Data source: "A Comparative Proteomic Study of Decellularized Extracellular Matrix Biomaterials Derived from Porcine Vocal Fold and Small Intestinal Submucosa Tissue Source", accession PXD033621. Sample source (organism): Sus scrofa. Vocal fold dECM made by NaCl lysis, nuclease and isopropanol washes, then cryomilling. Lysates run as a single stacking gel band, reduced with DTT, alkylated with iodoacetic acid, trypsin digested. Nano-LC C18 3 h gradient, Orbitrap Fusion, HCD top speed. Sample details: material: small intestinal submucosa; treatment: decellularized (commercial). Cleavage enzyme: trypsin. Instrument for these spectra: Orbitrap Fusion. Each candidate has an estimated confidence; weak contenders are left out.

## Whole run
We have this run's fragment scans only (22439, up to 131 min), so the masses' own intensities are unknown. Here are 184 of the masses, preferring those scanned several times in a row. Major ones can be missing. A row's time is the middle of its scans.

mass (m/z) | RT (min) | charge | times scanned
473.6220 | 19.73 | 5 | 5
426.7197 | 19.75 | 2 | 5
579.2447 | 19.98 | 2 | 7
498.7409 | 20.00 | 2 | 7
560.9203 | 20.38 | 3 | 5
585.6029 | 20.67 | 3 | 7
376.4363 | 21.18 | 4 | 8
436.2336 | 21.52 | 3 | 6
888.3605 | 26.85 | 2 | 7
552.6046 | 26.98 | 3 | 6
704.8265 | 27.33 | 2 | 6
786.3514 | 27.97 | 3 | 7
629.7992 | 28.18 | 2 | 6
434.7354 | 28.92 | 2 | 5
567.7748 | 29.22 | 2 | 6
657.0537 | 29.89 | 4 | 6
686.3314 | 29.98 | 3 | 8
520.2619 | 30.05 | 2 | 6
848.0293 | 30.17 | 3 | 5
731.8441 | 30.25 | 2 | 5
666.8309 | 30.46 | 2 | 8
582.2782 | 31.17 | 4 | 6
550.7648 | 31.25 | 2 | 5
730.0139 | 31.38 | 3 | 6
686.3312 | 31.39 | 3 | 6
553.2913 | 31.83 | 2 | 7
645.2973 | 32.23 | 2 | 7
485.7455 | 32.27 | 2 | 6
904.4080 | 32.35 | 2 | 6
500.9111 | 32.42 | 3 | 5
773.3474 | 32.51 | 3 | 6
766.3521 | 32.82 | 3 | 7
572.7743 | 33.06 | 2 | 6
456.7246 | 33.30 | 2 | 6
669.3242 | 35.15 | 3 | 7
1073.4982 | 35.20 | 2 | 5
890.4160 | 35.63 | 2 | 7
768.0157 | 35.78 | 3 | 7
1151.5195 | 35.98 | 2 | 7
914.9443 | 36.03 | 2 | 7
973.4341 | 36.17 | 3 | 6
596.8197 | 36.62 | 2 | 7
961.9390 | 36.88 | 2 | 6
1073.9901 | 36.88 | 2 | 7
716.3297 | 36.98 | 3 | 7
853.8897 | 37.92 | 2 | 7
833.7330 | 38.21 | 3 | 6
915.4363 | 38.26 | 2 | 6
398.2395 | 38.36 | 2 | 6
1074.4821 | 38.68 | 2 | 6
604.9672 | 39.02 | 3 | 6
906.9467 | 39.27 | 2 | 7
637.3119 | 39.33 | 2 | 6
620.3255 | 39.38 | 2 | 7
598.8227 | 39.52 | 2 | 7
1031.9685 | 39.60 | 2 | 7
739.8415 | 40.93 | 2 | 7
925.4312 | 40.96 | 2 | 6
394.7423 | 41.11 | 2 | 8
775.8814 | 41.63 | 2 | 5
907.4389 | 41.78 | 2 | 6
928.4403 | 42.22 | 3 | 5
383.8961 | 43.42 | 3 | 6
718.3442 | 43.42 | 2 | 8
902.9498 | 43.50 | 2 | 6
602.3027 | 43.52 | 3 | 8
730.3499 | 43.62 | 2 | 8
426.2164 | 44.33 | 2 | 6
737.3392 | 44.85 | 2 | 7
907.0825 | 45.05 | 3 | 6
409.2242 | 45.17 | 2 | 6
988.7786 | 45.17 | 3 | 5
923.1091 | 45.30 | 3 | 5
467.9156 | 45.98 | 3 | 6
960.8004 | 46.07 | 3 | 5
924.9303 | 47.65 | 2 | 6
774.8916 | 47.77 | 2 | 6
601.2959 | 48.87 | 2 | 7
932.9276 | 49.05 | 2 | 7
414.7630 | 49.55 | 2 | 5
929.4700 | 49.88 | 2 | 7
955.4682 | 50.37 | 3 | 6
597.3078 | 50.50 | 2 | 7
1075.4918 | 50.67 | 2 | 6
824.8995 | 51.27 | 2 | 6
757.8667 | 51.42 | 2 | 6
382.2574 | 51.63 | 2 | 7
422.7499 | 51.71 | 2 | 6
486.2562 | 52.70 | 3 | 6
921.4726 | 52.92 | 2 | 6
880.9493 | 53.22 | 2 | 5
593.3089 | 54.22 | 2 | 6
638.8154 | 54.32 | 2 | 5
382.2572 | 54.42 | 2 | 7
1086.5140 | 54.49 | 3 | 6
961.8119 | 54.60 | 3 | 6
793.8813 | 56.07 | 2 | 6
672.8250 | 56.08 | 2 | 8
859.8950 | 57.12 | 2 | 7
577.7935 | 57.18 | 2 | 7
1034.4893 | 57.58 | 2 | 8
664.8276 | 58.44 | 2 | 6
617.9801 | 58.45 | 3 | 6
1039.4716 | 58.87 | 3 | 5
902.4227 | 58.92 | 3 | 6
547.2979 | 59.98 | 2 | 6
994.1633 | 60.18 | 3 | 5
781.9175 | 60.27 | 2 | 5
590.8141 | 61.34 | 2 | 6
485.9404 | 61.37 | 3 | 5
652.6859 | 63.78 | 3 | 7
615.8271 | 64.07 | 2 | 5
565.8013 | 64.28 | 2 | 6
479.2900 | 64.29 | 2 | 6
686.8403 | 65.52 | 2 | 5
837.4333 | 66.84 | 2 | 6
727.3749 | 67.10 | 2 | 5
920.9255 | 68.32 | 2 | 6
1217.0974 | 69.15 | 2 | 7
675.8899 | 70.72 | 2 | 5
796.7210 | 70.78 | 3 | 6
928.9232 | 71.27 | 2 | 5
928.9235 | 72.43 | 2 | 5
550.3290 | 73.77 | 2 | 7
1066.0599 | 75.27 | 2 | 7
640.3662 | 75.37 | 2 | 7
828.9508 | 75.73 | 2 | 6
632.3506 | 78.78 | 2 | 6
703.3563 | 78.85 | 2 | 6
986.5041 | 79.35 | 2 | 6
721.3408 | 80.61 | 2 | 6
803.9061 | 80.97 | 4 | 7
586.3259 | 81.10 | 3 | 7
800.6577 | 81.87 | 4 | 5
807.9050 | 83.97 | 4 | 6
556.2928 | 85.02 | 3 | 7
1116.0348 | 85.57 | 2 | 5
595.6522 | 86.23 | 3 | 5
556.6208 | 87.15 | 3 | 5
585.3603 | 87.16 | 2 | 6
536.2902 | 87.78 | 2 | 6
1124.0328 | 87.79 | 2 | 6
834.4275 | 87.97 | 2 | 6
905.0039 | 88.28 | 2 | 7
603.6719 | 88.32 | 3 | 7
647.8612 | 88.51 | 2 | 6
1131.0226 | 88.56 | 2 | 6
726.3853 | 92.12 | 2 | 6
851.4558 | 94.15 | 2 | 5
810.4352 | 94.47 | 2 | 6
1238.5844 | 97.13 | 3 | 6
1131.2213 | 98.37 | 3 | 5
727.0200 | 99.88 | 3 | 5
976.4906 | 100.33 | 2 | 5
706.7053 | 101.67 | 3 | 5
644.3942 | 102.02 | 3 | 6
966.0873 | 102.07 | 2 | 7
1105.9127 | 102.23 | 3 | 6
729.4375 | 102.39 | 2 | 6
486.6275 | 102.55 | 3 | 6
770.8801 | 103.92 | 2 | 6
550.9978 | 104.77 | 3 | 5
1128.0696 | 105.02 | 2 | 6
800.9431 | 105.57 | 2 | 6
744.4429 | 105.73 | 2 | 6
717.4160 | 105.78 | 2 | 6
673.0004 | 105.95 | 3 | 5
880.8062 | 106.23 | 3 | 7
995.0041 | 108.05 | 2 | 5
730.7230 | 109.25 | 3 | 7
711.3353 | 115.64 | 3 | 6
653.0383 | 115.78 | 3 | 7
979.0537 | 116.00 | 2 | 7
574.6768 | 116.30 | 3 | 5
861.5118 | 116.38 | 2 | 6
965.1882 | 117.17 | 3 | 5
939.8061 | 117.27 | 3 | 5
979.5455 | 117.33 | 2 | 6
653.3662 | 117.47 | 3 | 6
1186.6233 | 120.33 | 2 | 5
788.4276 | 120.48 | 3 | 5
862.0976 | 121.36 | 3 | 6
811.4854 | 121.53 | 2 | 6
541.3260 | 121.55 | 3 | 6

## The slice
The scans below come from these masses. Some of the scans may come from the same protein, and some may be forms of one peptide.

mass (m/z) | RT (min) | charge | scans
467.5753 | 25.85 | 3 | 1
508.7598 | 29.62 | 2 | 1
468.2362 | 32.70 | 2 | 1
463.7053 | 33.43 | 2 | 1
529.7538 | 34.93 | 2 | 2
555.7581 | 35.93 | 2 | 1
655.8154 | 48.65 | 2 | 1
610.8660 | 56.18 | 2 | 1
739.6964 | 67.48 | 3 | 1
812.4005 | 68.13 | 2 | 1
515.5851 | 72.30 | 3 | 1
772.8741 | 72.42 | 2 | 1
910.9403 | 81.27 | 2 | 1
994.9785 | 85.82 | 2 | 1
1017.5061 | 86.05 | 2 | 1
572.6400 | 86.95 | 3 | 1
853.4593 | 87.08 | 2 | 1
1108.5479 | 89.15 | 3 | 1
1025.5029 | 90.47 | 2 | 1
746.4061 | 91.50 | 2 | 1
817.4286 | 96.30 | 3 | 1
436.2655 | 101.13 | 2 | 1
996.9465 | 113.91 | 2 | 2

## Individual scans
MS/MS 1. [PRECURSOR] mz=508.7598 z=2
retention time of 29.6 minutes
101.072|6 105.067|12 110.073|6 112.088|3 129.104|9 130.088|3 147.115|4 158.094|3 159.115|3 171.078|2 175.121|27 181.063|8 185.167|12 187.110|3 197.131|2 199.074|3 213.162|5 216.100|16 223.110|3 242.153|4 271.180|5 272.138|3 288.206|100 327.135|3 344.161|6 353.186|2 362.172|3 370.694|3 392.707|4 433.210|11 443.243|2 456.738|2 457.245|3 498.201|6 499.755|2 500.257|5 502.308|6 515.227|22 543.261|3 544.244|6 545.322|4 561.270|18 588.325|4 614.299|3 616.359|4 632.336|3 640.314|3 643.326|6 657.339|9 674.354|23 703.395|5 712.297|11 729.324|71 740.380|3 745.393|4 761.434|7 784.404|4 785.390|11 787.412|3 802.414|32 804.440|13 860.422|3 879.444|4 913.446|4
Possible identities:
1. RDGADVDIR (prob. 98%)
Fragment matches: {"imm R-NH3": 112.088, "y1-NH3": 158.094, "y1": 175.121, "y2-NH3": 271.180, "b2": 272.138, "y2": 288.206, "b5-NH3": 498.201, "precursor-H2O++": 499.755, "precursor-NH3++": 500.257, "y4": 502.308, "b5": 515.227, "b6": 614.299, "b7-NH3": 712.297, "b7": 729.324, "y7": 745.393, "y8": 860.422}

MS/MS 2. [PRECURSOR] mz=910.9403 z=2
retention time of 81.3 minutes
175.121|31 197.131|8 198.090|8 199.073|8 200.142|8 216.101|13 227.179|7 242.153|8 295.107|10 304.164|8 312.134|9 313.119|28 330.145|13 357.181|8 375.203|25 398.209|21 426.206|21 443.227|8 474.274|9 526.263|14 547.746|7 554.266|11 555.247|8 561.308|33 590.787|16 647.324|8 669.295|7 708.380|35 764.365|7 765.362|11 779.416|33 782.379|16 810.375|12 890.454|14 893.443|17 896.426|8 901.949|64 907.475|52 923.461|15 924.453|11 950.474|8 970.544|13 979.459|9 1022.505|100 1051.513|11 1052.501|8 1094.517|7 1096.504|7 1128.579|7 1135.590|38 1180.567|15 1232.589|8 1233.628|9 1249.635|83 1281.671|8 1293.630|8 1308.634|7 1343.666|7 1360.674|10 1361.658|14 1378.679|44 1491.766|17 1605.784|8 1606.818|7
Possible identities:
1. QSNLENLDQAFSVAER (prob. 99%)
Fragment matches: {"y1": 175.121, "b2-H2O": 198.090, "b2-NH3": 199.073, "b2": 216.101, "y2": 304.164, "b3-H2O": 312.134, "b3-NH3": 313.119, "b3": 330.145, "internal-NLE": 357.181, "y3": 375.203, "b4-NH3": 426.206, "b4": 443.227, "y4": 474.274, "b5-H2O": 554.266, "b5-NH3": 555.247, "y5": 561.308, "b6-NH3": 669.295, "y6": 708.380, "y7": 779.416, "b7-NH3": 782.379, "y8-NH3": 890.454, "b8-H2O": 896.426, "precursor-H2O++": 901.949, "y8": 907.475, "y9": 1022.505, "b10-NH3": 1096.504, "y10": 1135.590, "y11": 1249.635, "y12-H2O": 1360.674, "y12-NH3": 1361.658, "y12": 1378.679, "y13": 1491.766}

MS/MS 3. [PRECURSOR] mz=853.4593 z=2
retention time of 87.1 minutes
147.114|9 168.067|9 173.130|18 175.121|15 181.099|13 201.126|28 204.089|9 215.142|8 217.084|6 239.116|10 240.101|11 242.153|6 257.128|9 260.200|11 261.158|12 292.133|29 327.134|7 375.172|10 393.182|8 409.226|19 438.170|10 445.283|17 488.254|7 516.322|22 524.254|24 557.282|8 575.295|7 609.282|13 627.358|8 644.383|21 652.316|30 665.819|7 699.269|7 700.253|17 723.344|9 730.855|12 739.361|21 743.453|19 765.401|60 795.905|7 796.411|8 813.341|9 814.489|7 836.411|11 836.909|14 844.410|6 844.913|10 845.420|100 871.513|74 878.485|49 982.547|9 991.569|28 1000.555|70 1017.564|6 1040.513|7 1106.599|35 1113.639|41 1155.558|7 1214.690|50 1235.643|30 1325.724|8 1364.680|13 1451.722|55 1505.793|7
Possible identities:
1. SIYQTLEGAVQAGQLK (prob. 99%)
Fragment matches: {"y1": 147.114, "a2": 173.130, "b2": 201.126, "internal-QAG": 257.128, "y2": 260.200, "internal-YQT-H2O": 375.172, "internal-YQT": 393.182, "y4": 445.283, "y5": 516.322, "b5-H2O": 575.295, "y6-NH3": 627.358, "y6": 644.383, "y7": 743.453, "y8": 814.489, "y9": 871.513, "y10-H2O": 982.547, "y10": 1000.555, "y11": 1113.639, "y12": 1214.690, "y13-NH3": 1325.724}

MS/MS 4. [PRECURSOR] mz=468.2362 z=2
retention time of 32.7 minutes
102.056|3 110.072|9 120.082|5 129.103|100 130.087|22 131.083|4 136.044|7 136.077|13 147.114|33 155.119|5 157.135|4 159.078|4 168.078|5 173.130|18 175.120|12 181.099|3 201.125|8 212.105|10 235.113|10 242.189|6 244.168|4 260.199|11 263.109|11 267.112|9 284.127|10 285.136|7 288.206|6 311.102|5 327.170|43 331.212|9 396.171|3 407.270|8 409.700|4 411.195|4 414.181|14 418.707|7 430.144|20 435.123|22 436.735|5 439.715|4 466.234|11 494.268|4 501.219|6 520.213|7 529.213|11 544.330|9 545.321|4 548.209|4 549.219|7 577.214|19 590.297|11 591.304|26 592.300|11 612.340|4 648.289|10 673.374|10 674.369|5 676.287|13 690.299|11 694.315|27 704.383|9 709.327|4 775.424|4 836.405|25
Possible identities:
1. VM(+31.99)EHFIK (prob. 90%)
Fragment matches: {"imm E": 102.056, "imm H": 110.072, "imm F": 120.082, "y1-H2O": 129.103, "y1-NH3": 130.087, "y1": 147.114, "a2": 235.113, "y2-H2O": 242.189, "y2": 260.199, "b2": 263.109, "internal-EHF-H2O": 396.171, "y3": 407.270, "y6-H2O++": 409.700, "internal-EHF": 414.181, "y6++": 418.707, "internal-M(+31.99)EH": 430.144, "a4": 501.219, "b4": 529.213, "y4": 544.330, "internal-M(+31.99)EHF": 577.214, "a5": 648.289, "y5": 673.374, "b5": 676.287, "y6": 836.405}

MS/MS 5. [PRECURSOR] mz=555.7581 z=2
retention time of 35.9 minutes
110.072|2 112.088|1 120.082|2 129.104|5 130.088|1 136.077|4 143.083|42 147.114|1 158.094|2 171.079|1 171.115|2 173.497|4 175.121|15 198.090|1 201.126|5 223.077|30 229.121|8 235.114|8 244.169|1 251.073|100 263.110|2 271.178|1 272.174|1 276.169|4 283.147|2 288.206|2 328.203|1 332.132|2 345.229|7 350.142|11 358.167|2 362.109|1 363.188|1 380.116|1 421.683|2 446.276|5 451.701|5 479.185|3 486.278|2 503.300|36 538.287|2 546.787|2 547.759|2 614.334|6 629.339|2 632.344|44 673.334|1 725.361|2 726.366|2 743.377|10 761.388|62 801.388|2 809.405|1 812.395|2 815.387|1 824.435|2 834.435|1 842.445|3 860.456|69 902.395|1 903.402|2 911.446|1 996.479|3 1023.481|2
Possible identities:
1. SM(+31.99)VEEGTGLR (prob. 90%)
Fragment matches: {"imm R-NH3": 112.088, "y1-NH3": 158.094, "internal-GL": 171.115, "y1": 175.121, "internal-VE-CO": 201.126, "a2": 223.077, "internal-VE": 229.121, "internal-M(+31.99)V-CO": 235.114, "b2": 251.073, "internal-M(+31.99)V": 263.110, "y2-NH3": 271.178, "y2": 288.206, "y3-NH3": 328.203, "b3-H2O": 332.132, "y3": 345.229, "b3": 350.142, "internal-VEE": 358.167, "y4": 446.276, "b4": 479.185, "y5-NH3": 486.278, "y5": 503.300, "y6-H2O": 614.334, "y6": 632.344, "y7-H2O": 743.377, "y7": 761.388, "y8-H2O": 842.445, "y8": 860.456, "y9": 1023.481}

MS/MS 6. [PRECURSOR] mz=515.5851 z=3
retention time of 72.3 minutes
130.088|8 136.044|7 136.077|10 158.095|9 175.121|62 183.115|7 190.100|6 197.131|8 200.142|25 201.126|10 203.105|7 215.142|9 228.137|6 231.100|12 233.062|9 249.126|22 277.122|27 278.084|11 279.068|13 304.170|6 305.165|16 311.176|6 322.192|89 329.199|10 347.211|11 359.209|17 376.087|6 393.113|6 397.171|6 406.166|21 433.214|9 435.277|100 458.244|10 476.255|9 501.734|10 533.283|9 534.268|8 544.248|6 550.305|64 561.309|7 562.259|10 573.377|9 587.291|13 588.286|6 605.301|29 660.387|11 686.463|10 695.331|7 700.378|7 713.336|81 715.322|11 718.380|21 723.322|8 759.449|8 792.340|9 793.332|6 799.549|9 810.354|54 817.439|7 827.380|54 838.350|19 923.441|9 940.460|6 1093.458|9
Possible identities:
1. AKFEELNM(+31.99)DLFR (prob. 90%)
Fragment matches: {"y1-NH3": 158.095, "y1": 175.121, "b2-NH3": 183.115, "b2": 200.142, "internal-LN": 228.137, "internal-FE-CO": 249.126, "internal-FE": 277.122, "internal-NM(+31.99)": 278.084, "internal-M(+31.99)D": 279.068, "y2-NH3": 305.165, "y2": 322.192, "b3-H2O": 329.199, "b3": 347.211, "internal-NM(+31.99)D": 393.113, "internal-FEE": 406.166, "y3": 435.277, "b4-H2O": 458.244, "b4": 476.255, "y4-NH3": 533.283, "y4": 550.305, "b5-H2O": 587.291, "b5": 605.301, "y5-H2O": 695.331, "b6-H2O": 700.378, "y5": 713.336, "b6": 718.380, "y6-NH3": 810.354, "y6": 827.380, "y7-NH3": 923.441, "y7": 940.460, "b9-NH3": 1093.458}

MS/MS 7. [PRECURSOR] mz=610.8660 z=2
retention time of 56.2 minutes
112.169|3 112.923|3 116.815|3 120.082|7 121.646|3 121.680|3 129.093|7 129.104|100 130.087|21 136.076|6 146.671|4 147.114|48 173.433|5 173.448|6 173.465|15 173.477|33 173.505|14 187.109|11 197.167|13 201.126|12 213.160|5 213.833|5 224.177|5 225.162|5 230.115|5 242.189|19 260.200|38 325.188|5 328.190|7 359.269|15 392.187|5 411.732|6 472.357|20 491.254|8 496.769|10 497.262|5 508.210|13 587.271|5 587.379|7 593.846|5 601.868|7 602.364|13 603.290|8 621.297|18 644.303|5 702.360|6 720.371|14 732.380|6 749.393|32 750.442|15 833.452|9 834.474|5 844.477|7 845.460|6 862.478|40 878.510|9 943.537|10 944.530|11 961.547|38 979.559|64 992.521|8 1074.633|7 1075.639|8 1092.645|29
Possible identities:
1. KLTQYDIVIK (prob. 99%)
Fragment matches: {"y1-H2O": 129.104, "y1-NH3": 130.087, "imm Y": 136.076, "y1": 147.114, "internal-IV": 213.160, "b2-H2O": 224.177, "b2-NH3": 225.162, "internal-TQ": 230.115, "b2": 242.189, "y2": 260.200, "internal-DIV": 328.190, "y3": 359.269, "internal-YDI": 392.187, "y4": 472.357, "internal-YDIV": 491.254, "internal-TQYD": 508.210, "y5": 587.379, "precursor-H2O++": 601.868, "precursor-NH3++": 602.364, "b6": 749.393, "y6": 750.442, "b7": 862.478, "y7": 878.510, "b8-H2O": 943.537, "b8": 961.547, "y8": 979.559, "b9": 1074.633, "b9 isotope": 1075.639, "y9": 1092.645}

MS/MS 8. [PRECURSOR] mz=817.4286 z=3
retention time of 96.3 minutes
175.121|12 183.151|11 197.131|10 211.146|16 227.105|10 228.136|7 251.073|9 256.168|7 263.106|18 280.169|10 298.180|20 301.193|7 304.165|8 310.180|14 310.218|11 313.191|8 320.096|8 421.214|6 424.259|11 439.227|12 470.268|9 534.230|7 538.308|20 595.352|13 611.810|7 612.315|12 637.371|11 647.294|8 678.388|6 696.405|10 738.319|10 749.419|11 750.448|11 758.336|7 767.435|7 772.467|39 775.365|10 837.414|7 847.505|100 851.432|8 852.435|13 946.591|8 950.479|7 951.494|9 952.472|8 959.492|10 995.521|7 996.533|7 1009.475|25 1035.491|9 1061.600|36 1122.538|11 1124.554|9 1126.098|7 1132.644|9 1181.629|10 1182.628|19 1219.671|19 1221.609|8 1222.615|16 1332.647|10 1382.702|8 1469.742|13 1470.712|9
Possible identities:
1. ATPLSPTVTLSM(+31.99)SADVPLVVEYK (prob. 90%)
Fragment matches: {"internal-PLS-H2O": 280.169, "internal-PLS": 298.180, "y2": 310.180, "internal-VPL": 310.218, "y3-H2O": 421.214, "y7++": 424.259, "y3": 439.227, "b5": 470.268, "internal-PLSPTV": 595.352, "y5": 637.371, "b8-H2O": 749.419, "y6": 750.448, "b8": 767.435, "y7": 847.505, "y9": 1061.600, "y10": 1132.644, "y22-NH3++": 1181.629, "y11": 1219.671, "y12": 1382.702, "y13": 1469.742}

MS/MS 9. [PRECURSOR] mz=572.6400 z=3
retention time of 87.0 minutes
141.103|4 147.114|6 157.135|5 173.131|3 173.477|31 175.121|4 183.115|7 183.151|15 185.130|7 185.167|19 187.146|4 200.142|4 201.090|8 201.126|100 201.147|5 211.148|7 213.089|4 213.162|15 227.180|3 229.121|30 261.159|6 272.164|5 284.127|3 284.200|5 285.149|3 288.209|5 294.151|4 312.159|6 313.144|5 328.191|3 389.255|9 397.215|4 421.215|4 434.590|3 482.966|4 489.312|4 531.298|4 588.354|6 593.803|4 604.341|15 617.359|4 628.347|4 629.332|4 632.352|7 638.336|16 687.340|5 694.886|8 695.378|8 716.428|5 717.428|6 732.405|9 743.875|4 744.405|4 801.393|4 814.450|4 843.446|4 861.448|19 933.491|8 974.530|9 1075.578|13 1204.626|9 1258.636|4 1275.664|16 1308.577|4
Possible identities:
1. DIVIAETLEDLDKNK (prob. 99%)
Fragment matches: {"y1": 147.114, "internal-IA-CO": 157.135, "internal-IA": 185.130, "internal-IV-CO": 185.167, "internal-AE": 201.090, "a2": 201.126, "internal-IV": 213.162, "b2": 229.121, "y2": 261.159, "internal-VIA": 284.200, "b3": 328.191, "y3": 389.255, "y10-H2O++": 593.803, "y5": 617.359, "y11-H2O++": 629.332, "y11++": 638.336, "y12++": 694.886, "y6": 732.405, "y13++": 744.405, "y7": 861.448, "y8": 974.530, "y9": 1075.578, "y10": 1204.626, "y11-NH3": 1258.636, "y11": 1275.664}

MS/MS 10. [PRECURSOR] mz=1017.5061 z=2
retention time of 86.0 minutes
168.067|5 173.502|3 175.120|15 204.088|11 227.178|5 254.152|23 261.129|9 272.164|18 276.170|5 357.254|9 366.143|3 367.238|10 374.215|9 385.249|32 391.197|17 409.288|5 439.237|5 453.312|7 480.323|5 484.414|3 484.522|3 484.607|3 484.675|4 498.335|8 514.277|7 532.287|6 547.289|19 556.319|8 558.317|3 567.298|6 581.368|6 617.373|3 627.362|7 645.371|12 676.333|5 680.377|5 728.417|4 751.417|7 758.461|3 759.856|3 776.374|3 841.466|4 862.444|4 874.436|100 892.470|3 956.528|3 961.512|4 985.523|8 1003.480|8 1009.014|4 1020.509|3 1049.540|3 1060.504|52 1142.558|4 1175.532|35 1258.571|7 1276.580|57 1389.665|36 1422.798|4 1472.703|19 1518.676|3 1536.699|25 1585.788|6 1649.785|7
Possible identities:
1. ASILIM(+15.99)LTDGEPTEGVTDR (prob. 99%)
Fragment matches: {"y1": 175.120, "internal-IL": 227.178, "b3-H2O": 254.152, "internal-IM(+15.99)": 261.129, "b3": 272.164, "a4": 357.254, "b4-H2O": 367.238, "internal-LIM(+15.99)": 374.215, "b4": 385.249, "y3": 391.197, "b5-H2O": 480.323, "b5": 498.335, "y5": 547.289, "b6-CH4SO": 581.368, "a6": 617.373, "b6-H2O": 627.362, "b6": 645.371, "y6": 676.333, "b7": 758.461, "y14-H2O++": 759.856, "y8": 874.436, "b9-H2O": 956.528, "precursor-CH4SO++": 985.523, "y9": 1003.480, "y10": 1060.504, "y11": 1175.532, "y12-H2O": 1258.571, "y12": 1276.580, "y13": 1389.665, "y14-CH4SO": 1472.703, "y14": 1536.699, "y15-CH4SO": 1585.788, "y15": 1649.785}

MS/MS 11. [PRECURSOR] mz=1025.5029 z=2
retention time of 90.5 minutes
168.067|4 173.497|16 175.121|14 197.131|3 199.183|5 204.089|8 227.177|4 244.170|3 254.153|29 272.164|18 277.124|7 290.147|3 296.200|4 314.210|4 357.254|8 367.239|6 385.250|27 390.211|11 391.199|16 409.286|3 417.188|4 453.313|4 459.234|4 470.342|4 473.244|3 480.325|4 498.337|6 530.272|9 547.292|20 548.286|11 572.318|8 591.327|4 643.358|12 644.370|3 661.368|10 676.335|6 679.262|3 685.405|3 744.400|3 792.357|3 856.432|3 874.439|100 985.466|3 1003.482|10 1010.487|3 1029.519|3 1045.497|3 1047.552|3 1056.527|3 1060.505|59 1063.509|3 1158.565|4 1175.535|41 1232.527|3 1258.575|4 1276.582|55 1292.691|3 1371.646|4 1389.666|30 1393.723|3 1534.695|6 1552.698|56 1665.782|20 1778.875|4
Against scan 10, the neutral mass is about 15.99 Da heavier. The peaks in common include that scan's y5, y6, y8, y9, y10, y11, y12 and y13. Shifted by that mass: that scan's b6 to 661.368, y14 to 1552.698, y15 to 1665.782.
Possible identities:
1. ASILIM(+31.99)LTDGEPTEGVTDR (prob. 90%)
Fragment matches: {"y1": 175.121, "internal-IL-CO": 199.183, "internal-IL": 227.177, "a3": 244.170, "b3-H2O": 254.153, "b3": 272.164, "internal-IM(+31.99)": 277.124, "y2": 290.147, "internal-SIL-H2O": 296.200, "internal-SIL": 314.210, "a4": 357.254, "b4-H2O": 367.239, "b4": 385.250, "internal-LIM(+31.99)": 390.211, "y3": 391.199, "a5": 470.342, "y4-NH3": 473.244, "b5-H2O": 480.325, "b5": 498.337, "y5": 547.292, "b6-H2O": 643.358, "b6": 661.368, "y6": 676.335, "y8-H2O": 856.432, "y8": 874.439, "y9-H2O": 985.466, "y9": 1003.482, "b10": 1047.552, "y10": 1060.505, "y11": 1175.535, "y12-H2O": 1258.575, "y12": 1276.582, "y13-H2O": 1371.646, "y13": 1389.666, "y14-H2O": 1534.695, "y14": 1552.698, "y15": 1665.782, "y16": 1778.875}

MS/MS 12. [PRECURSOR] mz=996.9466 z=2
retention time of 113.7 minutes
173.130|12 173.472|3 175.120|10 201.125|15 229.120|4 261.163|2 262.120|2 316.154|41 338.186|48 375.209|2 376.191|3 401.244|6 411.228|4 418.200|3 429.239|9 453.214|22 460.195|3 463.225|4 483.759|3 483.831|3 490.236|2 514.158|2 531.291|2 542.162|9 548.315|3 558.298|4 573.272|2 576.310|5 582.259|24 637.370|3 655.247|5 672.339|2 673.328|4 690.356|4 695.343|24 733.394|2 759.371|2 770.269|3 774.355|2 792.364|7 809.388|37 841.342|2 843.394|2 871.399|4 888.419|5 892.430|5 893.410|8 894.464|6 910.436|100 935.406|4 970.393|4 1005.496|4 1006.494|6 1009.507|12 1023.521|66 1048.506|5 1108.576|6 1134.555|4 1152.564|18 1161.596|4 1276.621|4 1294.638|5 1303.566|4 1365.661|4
Possible identities:
1. SLDLFNC(+47.98)EITNLEDYR (prob. 90%)
Fragment matches: {"a2": 173.130, "y1": 175.120, "b2": 201.125, "internal-LD": 229.120, "internal-LF": 261.163, "internal-FN": 262.120, "b3": 316.154, "y2": 338.186, "internal-LFN": 375.209, "internal-DLF": 376.191, "a4": 401.244, "b4-H2O": 411.228, "b4": 429.239, "y3": 453.214, "internal-DLFN": 490.236, "internal-FNC(+47.98)E": 542.162, "a5": 548.315, "b5-H2O": 558.298, "b5": 576.310, "y4": 582.259, "b6-H2O": 672.339, "b6-NH3": 673.328, "b6": 690.356, "y5": 695.343, "y6-NH3": 792.364, "y6": 809.388, "b7": 841.342, "y7-H2O": 892.430, "y7-NH3": 893.410, "y7": 910.436, "b8": 970.393, "y8-NH3": 1006.494, "y8": 1023.521, "y9-H2O": 1134.555, "y9": 1152.564, "y10": 1303.566}

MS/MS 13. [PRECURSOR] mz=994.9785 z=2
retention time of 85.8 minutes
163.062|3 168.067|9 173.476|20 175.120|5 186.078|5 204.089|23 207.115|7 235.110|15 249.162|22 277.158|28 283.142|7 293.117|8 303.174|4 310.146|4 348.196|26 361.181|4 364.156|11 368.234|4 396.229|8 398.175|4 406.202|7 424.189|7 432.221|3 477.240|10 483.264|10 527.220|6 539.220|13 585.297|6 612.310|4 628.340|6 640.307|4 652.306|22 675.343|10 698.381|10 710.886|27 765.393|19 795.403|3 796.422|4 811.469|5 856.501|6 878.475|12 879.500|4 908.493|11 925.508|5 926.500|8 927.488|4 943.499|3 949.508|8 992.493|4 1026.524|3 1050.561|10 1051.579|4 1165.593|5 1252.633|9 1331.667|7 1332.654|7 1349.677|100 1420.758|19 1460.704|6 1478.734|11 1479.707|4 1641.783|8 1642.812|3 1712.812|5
Possible identities:
1. LYAYEPSDTALLLDNM(+31.99)K (prob. 90%)
Fragment matches: {"internal-YA-CO": 207.115, "internal-YA": 235.110, "a2": 249.162, "b2": 277.158, "y2-NH3": 293.117, "y2": 310.146, "b3": 348.196, "internal-AYE": 364.156, "internal-YAY": 398.175, "y3": 424.189, "internal-YAYE": 527.220, "y4": 539.220, "internal-PSDTAL": 585.297, "a5": 612.310, "b5": 640.307, "y5": 652.306, "y12++": 675.343, "y6": 765.393, "y7": 878.475, "y8": 949.508, "y9": 1050.561, "y10": 1165.593, "y11": 1252.633, "y12-H2O": 1331.667, "y12-NH3": 1332.654, "y12": 1349.677, "y13-H2O": 1460.704, "y13": 1478.734, "y14": 1641.783, "y15": 1712.812}

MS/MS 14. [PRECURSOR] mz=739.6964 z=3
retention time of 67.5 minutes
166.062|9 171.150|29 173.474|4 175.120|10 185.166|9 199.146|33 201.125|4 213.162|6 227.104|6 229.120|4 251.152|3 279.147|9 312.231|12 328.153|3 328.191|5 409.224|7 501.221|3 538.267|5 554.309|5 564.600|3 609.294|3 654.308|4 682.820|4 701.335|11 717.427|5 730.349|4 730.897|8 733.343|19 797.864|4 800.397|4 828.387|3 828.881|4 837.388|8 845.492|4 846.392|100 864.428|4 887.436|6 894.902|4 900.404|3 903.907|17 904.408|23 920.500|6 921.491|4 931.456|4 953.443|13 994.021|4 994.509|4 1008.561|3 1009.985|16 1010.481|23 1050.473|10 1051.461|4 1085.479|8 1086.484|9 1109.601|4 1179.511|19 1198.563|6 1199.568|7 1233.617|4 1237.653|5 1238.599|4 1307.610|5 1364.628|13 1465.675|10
Possible identities:
1. VVIVDPETGKEM(+31.99)SVYEAYR (prob. 90%)
Fragment matches: {"a2": 171.150, "y1": 175.120, "internal-VI-CO": 185.166, "b2": 199.146, "internal-VI": 213.162, "internal-PE": 227.104, "b3": 312.231, "internal-PET": 328.153, "internal-IVD": 328.191, "y3": 409.224, "y4": 538.267, "y10++": 654.308, "y11++": 682.820, "y5": 701.335, "y12++": 733.343, "y13++": 797.864, "y6": 800.397, "y14-H2O++": 837.388, "y14++": 846.392, "y7": 887.436, "y15-H2O++": 894.902, "y15++": 903.907, "y15++ isotope": 904.408, "b17-H2O++": 931.456, "y16++": 953.443, "y17++": 1009.985, "y17++ isotope": 1010.481, "y8": 1050.473, "y9": 1179.511, "y10": 1307.610, "y11": 1364.628, "y12": 1465.675}

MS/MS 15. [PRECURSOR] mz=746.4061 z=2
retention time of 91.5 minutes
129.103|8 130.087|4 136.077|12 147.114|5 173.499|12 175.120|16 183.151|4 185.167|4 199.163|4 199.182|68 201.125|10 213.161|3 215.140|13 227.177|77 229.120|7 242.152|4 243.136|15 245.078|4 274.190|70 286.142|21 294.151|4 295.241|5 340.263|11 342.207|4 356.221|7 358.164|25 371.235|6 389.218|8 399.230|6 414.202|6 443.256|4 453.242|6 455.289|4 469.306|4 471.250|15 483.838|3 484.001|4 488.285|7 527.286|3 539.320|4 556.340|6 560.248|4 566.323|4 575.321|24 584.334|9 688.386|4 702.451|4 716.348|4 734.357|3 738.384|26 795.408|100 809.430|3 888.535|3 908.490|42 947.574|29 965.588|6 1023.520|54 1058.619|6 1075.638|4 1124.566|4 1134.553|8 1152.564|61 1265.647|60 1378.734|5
Possible identities:
1. ILLEDLGYSVDVR (prob. 99%)
Fragment matches: {"imm Y": 136.077, "y1": 175.120, "a2": 199.182, "internal-DL-CO": 201.125, "internal-LE-CO": 215.140, "b2": 227.177, "internal-DL": 229.120, "internal-LE": 243.136, "internal-ED": 245.078, "y2": 274.190, "internal-DLG": 286.142, "b3": 340.263, "internal-LLE": 356.221, "internal-LED": 358.164, "y3": 389.218, "b4": 469.306, "internal-LLED": 471.250, "y4": 488.285, "a5": 556.340, "b5-H2O": 566.323, "y5": 575.321, "b5": 584.334, "y6": 738.384, "y7": 795.408, "y8": 908.490, "y9": 1023.520, "y10-H2O": 1134.553, "y10": 1152.564, "y11": 1265.647, "y12": 1378.734}

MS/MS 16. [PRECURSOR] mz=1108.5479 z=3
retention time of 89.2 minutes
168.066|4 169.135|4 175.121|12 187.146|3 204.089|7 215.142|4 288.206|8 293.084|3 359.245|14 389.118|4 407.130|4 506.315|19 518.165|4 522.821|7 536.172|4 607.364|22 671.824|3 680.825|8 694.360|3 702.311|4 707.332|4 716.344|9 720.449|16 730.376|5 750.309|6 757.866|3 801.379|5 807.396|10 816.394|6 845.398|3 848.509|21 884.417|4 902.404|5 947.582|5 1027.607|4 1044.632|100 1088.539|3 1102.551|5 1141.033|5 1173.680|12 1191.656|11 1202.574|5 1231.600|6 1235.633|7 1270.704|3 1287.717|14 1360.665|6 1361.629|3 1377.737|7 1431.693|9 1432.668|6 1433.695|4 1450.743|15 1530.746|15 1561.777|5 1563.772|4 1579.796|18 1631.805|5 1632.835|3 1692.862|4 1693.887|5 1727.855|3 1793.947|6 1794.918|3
Possible identities: none found

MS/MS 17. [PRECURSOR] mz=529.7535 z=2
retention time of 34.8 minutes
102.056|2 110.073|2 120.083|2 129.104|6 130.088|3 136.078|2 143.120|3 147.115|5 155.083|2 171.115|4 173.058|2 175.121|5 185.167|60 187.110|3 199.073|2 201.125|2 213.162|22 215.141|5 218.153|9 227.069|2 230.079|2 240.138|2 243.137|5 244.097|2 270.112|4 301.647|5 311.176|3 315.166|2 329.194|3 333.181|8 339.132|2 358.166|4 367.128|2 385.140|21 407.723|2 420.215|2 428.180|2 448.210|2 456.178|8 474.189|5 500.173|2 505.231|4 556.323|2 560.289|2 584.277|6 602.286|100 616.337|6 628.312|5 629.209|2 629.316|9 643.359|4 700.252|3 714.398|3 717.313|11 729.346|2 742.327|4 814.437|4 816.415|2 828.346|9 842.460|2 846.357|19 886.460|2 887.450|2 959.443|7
Possible identities:
1. VLEDPGDDAK (prob. 99%)
Fragment matches: {"imm E": 102.056, "y1-H2O": 129.104, "y1-NH3": 130.088, "y1": 147.115, "internal-PG": 155.083, "internal-GD": 173.058, "a2": 185.167, "y2-NH3": 201.125, "b2": 213.162, "internal-LE-CO": 215.141, "y2": 218.153, "internal-LE": 243.137, "internal-DPG": 270.112, "y6++": 301.647, "y3": 333.181, "internal-LED": 358.166, "internal-DPGD": 385.140, "y4": 448.210, "internal-PGDDA": 456.178, "y5": 505.231, "y6-H2O": 584.277, "y6": 602.286, "y7": 717.313, "y8-H2O": 828.346, "y8": 846.357, "y9": 959.443}

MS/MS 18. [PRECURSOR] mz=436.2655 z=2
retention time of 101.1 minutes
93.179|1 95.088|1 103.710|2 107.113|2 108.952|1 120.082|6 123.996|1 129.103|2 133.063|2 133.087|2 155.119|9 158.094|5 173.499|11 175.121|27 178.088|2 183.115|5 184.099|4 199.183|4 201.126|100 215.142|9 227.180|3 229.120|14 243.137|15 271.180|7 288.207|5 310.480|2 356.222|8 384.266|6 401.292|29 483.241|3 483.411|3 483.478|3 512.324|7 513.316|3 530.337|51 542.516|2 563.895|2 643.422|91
Possible identities: not identified

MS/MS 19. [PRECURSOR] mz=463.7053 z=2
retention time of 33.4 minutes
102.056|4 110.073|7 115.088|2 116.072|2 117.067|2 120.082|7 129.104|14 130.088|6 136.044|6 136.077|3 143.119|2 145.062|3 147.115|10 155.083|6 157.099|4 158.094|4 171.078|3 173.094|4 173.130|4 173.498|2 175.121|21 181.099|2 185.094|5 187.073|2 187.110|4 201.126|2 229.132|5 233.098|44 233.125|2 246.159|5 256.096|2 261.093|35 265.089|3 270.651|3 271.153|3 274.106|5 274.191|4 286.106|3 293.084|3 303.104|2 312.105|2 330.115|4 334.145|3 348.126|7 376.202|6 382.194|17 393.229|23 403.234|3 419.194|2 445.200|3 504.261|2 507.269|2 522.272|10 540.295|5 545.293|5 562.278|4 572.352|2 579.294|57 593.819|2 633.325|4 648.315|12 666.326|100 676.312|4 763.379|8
Possible identities:
1. M(+31.99)PSGEFAR (prob. 90%)
Fragment matches: {"imm E": 102.056, "internal-SG-CO": 117.067, "imm F": 120.082, "a1": 136.044, "internal-SG": 145.062, "internal-PS-CO": 157.099, "y1-NH3": 158.094, "y1": 175.121, "internal-PS": 185.094, "internal-GE": 187.073, "y2-NH3": 229.132, "a2": 233.098, "y2": 246.159, "internal-SGE-H2O": 256.096, "b2": 261.093, "internal-SGE": 274.106, "b3-H2O": 330.115, "internal-GEF": 334.145, "b3": 348.126, "y3-NH3": 376.202, "y7++": 382.194, "y3": 393.229, "y4-H2O": 504.261, "y4": 522.272, "y5": 579.294, "y6-H2O": 648.315, "y6": 666.326, "y7": 763.379}

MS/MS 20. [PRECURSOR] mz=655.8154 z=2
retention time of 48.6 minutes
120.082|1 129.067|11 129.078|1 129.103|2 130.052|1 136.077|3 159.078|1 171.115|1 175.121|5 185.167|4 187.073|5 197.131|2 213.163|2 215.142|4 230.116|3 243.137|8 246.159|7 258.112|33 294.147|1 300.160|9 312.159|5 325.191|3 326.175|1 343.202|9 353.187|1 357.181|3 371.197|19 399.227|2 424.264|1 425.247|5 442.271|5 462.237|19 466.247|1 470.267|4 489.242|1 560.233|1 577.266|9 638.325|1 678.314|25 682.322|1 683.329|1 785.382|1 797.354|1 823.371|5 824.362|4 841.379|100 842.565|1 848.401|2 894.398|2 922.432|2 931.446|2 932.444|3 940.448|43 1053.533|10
Possible identities:
1. AGELVYTDSEAR (prob. 99%)
Fragment matches: {"b2": 129.067, "imm Y": 136.077, "internal-GE-CO": 159.078, "y1": 175.121, "internal-LV-CO": 185.167, "internal-GE": 187.073, "internal-LV": 213.163, "internal-EL-CO": 215.142, "a3": 230.116, "internal-EL": 243.137, "y2": 246.159, "b3": 258.112, "internal-GEL": 300.160, "a4": 343.202, "b4-H2O": 353.187, "b4": 371.197, "internal-GELV": 399.227, "a5": 442.271, "y4": 462.237, "b5": 470.267, "y5-NH3": 560.233, "y5": 577.266, "y6": 678.314, "y7-H2O": 823.371, "y7": 841.379, "y8-H2O": 922.432, "y8": 940.448, "y9": 1053.533}

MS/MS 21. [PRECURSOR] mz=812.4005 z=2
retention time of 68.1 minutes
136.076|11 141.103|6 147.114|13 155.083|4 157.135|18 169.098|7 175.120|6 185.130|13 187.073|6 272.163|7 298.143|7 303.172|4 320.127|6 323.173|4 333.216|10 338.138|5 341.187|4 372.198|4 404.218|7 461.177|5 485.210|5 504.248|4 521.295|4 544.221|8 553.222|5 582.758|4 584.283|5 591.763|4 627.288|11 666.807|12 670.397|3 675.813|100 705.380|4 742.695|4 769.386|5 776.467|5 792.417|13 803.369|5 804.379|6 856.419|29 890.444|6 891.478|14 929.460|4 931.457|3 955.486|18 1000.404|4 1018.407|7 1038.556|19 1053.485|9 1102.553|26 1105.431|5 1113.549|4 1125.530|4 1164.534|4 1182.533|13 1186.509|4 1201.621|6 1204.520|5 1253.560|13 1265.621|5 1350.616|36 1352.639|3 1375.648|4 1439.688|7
Possible identities:
1. AISSYFVSTM(+15.99)SSSIK (prob. 99%)
Fragment matches: {"imm Y": 136.076, "y1": 147.114, "a2": 157.135, "b2": 185.130, "b3": 272.163, "internal-SSY-H2O": 320.127, "internal-SSY": 338.138, "b4-H2O": 341.187, "internal-SSYF": 485.210, "b5-H2O": 504.248, "y5": 521.295, "y7-CH4SO": 705.380, "y7": 769.386, "y8-CH4SO": 792.417, "y8": 856.419, "y9": 955.486, "y10-CH4SO": 1038.556, "y10": 1102.553, "y11-CH4SO": 1201.621, "y11": 1265.621, "y12": 1352.639, "y13": 1439.688}

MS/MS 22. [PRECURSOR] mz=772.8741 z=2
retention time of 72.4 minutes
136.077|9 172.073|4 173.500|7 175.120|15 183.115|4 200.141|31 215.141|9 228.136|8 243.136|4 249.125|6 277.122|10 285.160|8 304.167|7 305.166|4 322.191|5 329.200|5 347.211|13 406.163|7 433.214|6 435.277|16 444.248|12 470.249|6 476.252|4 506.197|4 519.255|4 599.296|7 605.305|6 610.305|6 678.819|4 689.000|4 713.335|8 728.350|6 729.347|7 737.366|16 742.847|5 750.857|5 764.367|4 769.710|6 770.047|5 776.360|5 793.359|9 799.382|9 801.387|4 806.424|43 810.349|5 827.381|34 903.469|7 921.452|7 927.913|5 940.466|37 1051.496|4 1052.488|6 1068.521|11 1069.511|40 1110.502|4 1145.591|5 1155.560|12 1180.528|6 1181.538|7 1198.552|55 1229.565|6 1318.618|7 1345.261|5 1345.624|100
The same neutral mass as scan 6, in a different charge state and at about the same time. The peaks in common include scan 6's b4, b5, y1, y2, y3, y5, y6 and y7.
Possible identities:
1. AKFEELNM(+31.99)DLFR (prob. 90%)
Fragment matches: {"y1": 175.120, "b2-NH3": 183.115, "b2": 200.141, "internal-EL-CO": 215.141, "internal-LN": 228.136, "internal-EL": 243.136, "internal-FE-CO": 249.125, "internal-FE": 277.122, "y2-NH3": 305.166, "y2": 322.191, "b3-H2O": 329.200, "b3": 347.211, "internal-FEE": 406.163, "y3": 435.277, "b4": 476.252, "internal-LNM(+31.99)D": 506.197, "b5": 605.305, "y5": 713.335, "y11++": 737.366, "precursor-NH3++": 764.367, "y6-NH3": 810.349, "y6": 827.381, "y7": 940.466, "y8-H2O": 1051.496, "y8-NH3": 1052.488, "y8": 1069.511, "y9-NH3": 1181.538, "y9": 1198.552, "y10": 1345.624}

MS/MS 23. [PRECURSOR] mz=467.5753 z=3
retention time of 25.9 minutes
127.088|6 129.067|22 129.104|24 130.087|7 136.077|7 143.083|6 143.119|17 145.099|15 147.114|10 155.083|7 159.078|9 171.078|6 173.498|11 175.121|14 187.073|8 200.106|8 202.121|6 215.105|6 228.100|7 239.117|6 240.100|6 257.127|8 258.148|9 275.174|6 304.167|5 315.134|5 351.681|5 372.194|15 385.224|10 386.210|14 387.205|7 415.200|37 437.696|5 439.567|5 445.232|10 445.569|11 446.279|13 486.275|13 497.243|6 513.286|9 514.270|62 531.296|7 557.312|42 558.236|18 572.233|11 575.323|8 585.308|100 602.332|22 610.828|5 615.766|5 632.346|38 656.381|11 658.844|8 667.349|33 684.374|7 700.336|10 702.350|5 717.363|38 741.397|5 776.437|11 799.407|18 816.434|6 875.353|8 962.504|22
Possible identities:
1. REEVAVDAQQQK (prob. 99%)
Fragment matches: {"y1-H2O": 129.104, "y1-NH3": 130.087, "y1": 147.114, "internal-DA-CO": 159.078, "internal-DA": 187.073, "internal-AQ": 200.106, "y3++": 202.121, "internal-VD": 215.105, "internal-QQ": 257.127, "y2-NH3": 258.148, "y2": 275.174, "internal-DAQ": 315.134, "y3-H2O": 385.224, "y3-NH3": 386.210, "a3": 387.205, "b3": 415.200, "a4": 486.275, "b4-NH3": 497.243, "y4-H2O": 513.286, "b4": 514.270, "y4": 531.296, "a5": 557.312, "b5": 585.308, "y5": 602.332, "a6": 656.381, "b6-NH3": 667.349, "b6": 684.374, "y6-NH3": 700.336, "y6": 717.363, "b7": 799.407, "y7": 816.434}

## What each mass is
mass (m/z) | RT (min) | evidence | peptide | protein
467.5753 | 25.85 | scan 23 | REEVAVDAQQQK | Plectin (A0A480MMV1)
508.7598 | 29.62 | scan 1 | RDGADVDIR | CASP1
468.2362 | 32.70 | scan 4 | VM(+31.99)EHFIK | Endoplasmic reticulum chaperone BIP (A0A4X1UFV5)
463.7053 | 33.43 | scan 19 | M(+31.99)PSGEFAR | PCNA
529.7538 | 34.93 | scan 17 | VLEDPGDDAK | Plectin (A0A480MMV1)
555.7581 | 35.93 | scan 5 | SM(+31.99)VEEGTGLR | Plectin (A0A480MMV1)
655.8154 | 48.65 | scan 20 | AGELVYTDSEAR | Plectin (A0A480MMV1)
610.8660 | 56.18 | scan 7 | KLTQYDIVIK | ITIH1
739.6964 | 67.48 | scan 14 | VVIVDPETGKEM(+31.99)SVYEAYR | Plectin (A0A480MMV1)
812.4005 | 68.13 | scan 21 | AISSYFVSTM(+15.99)SSSIK | Core histone macro-H2A (A0A480IQL7)
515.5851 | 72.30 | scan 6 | AKFEELNM(+31.99)DLFR | Endoplasmic reticulum chaperone BIP (A0A4X1UFV5)
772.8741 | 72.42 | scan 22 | AKFEELNM(+31.99)DLFR | Endoplasmic reticulum chaperone BIP (A0A4X1UFV5)
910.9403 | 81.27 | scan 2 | QSNLENLDQAFSVAER | Plectin (A0A480MMV1)
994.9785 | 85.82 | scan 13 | LYAYEPSDTALLLDNM(+31.99)K | AGR2
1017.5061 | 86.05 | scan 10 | ASILIM(+15.99)LTDGEPTEGVTDR | ITIH1
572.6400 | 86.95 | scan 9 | DIVIAETLEDLDKNK | RCN3
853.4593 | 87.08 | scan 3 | SIYQTLEGAVQAGQLK | Plectin (A0A480MMV1)
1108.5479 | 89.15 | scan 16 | unassigned | -
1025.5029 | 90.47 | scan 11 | ASILIM(+31.99)LTDGEPTEGVTDR | ITIH1
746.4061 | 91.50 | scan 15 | ILLEDLGYSVDVR | CASP1
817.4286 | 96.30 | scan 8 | ATPLSPTVTLSM(+31.99)SADVPLVVEYK | PCNA
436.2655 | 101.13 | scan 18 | unassigned | -
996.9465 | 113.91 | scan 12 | SLDLFNC(+47.98)EITNLEDYR | ANP32E

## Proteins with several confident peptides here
- Scans 1 and 15: 2 peptides of Caspase-1 (CASP1, Q9N2I1). These scans cover residues 179-187 and 191-203 of its 404 residues.
- Scans 2, 3, 5, 14, 17, 20 and 23: 7 peptides of Plectin (A0A480MMV1). These scans cover residues 240-255, 368-383, 1415-1426, 2902-2913, 3512-3521, 4152-4170 and 4464-4473 of its 4558 residues.
- Scans 4, 6 and 22: 2 peptides of Endoplasmic reticulum chaperone BIP (A0A4X1UFV5). These scans cover residues 262-268 and 325-336 of its 654 residues.
- Scans 7, 10 and 11: 2 peptides of Inter-alpha-trypsin inhibitor heavy chain H1 (ITIH1, Q29052). These scans cover residues 163-172 and 387-405 of its 902 residues.
- Scans 8 and 19: 2 peptides of DNA sliding clamp PCNA (PCNA, A0A8W4FQE3). These scans cover residues 150-157 and 229-251 of its 272 residues.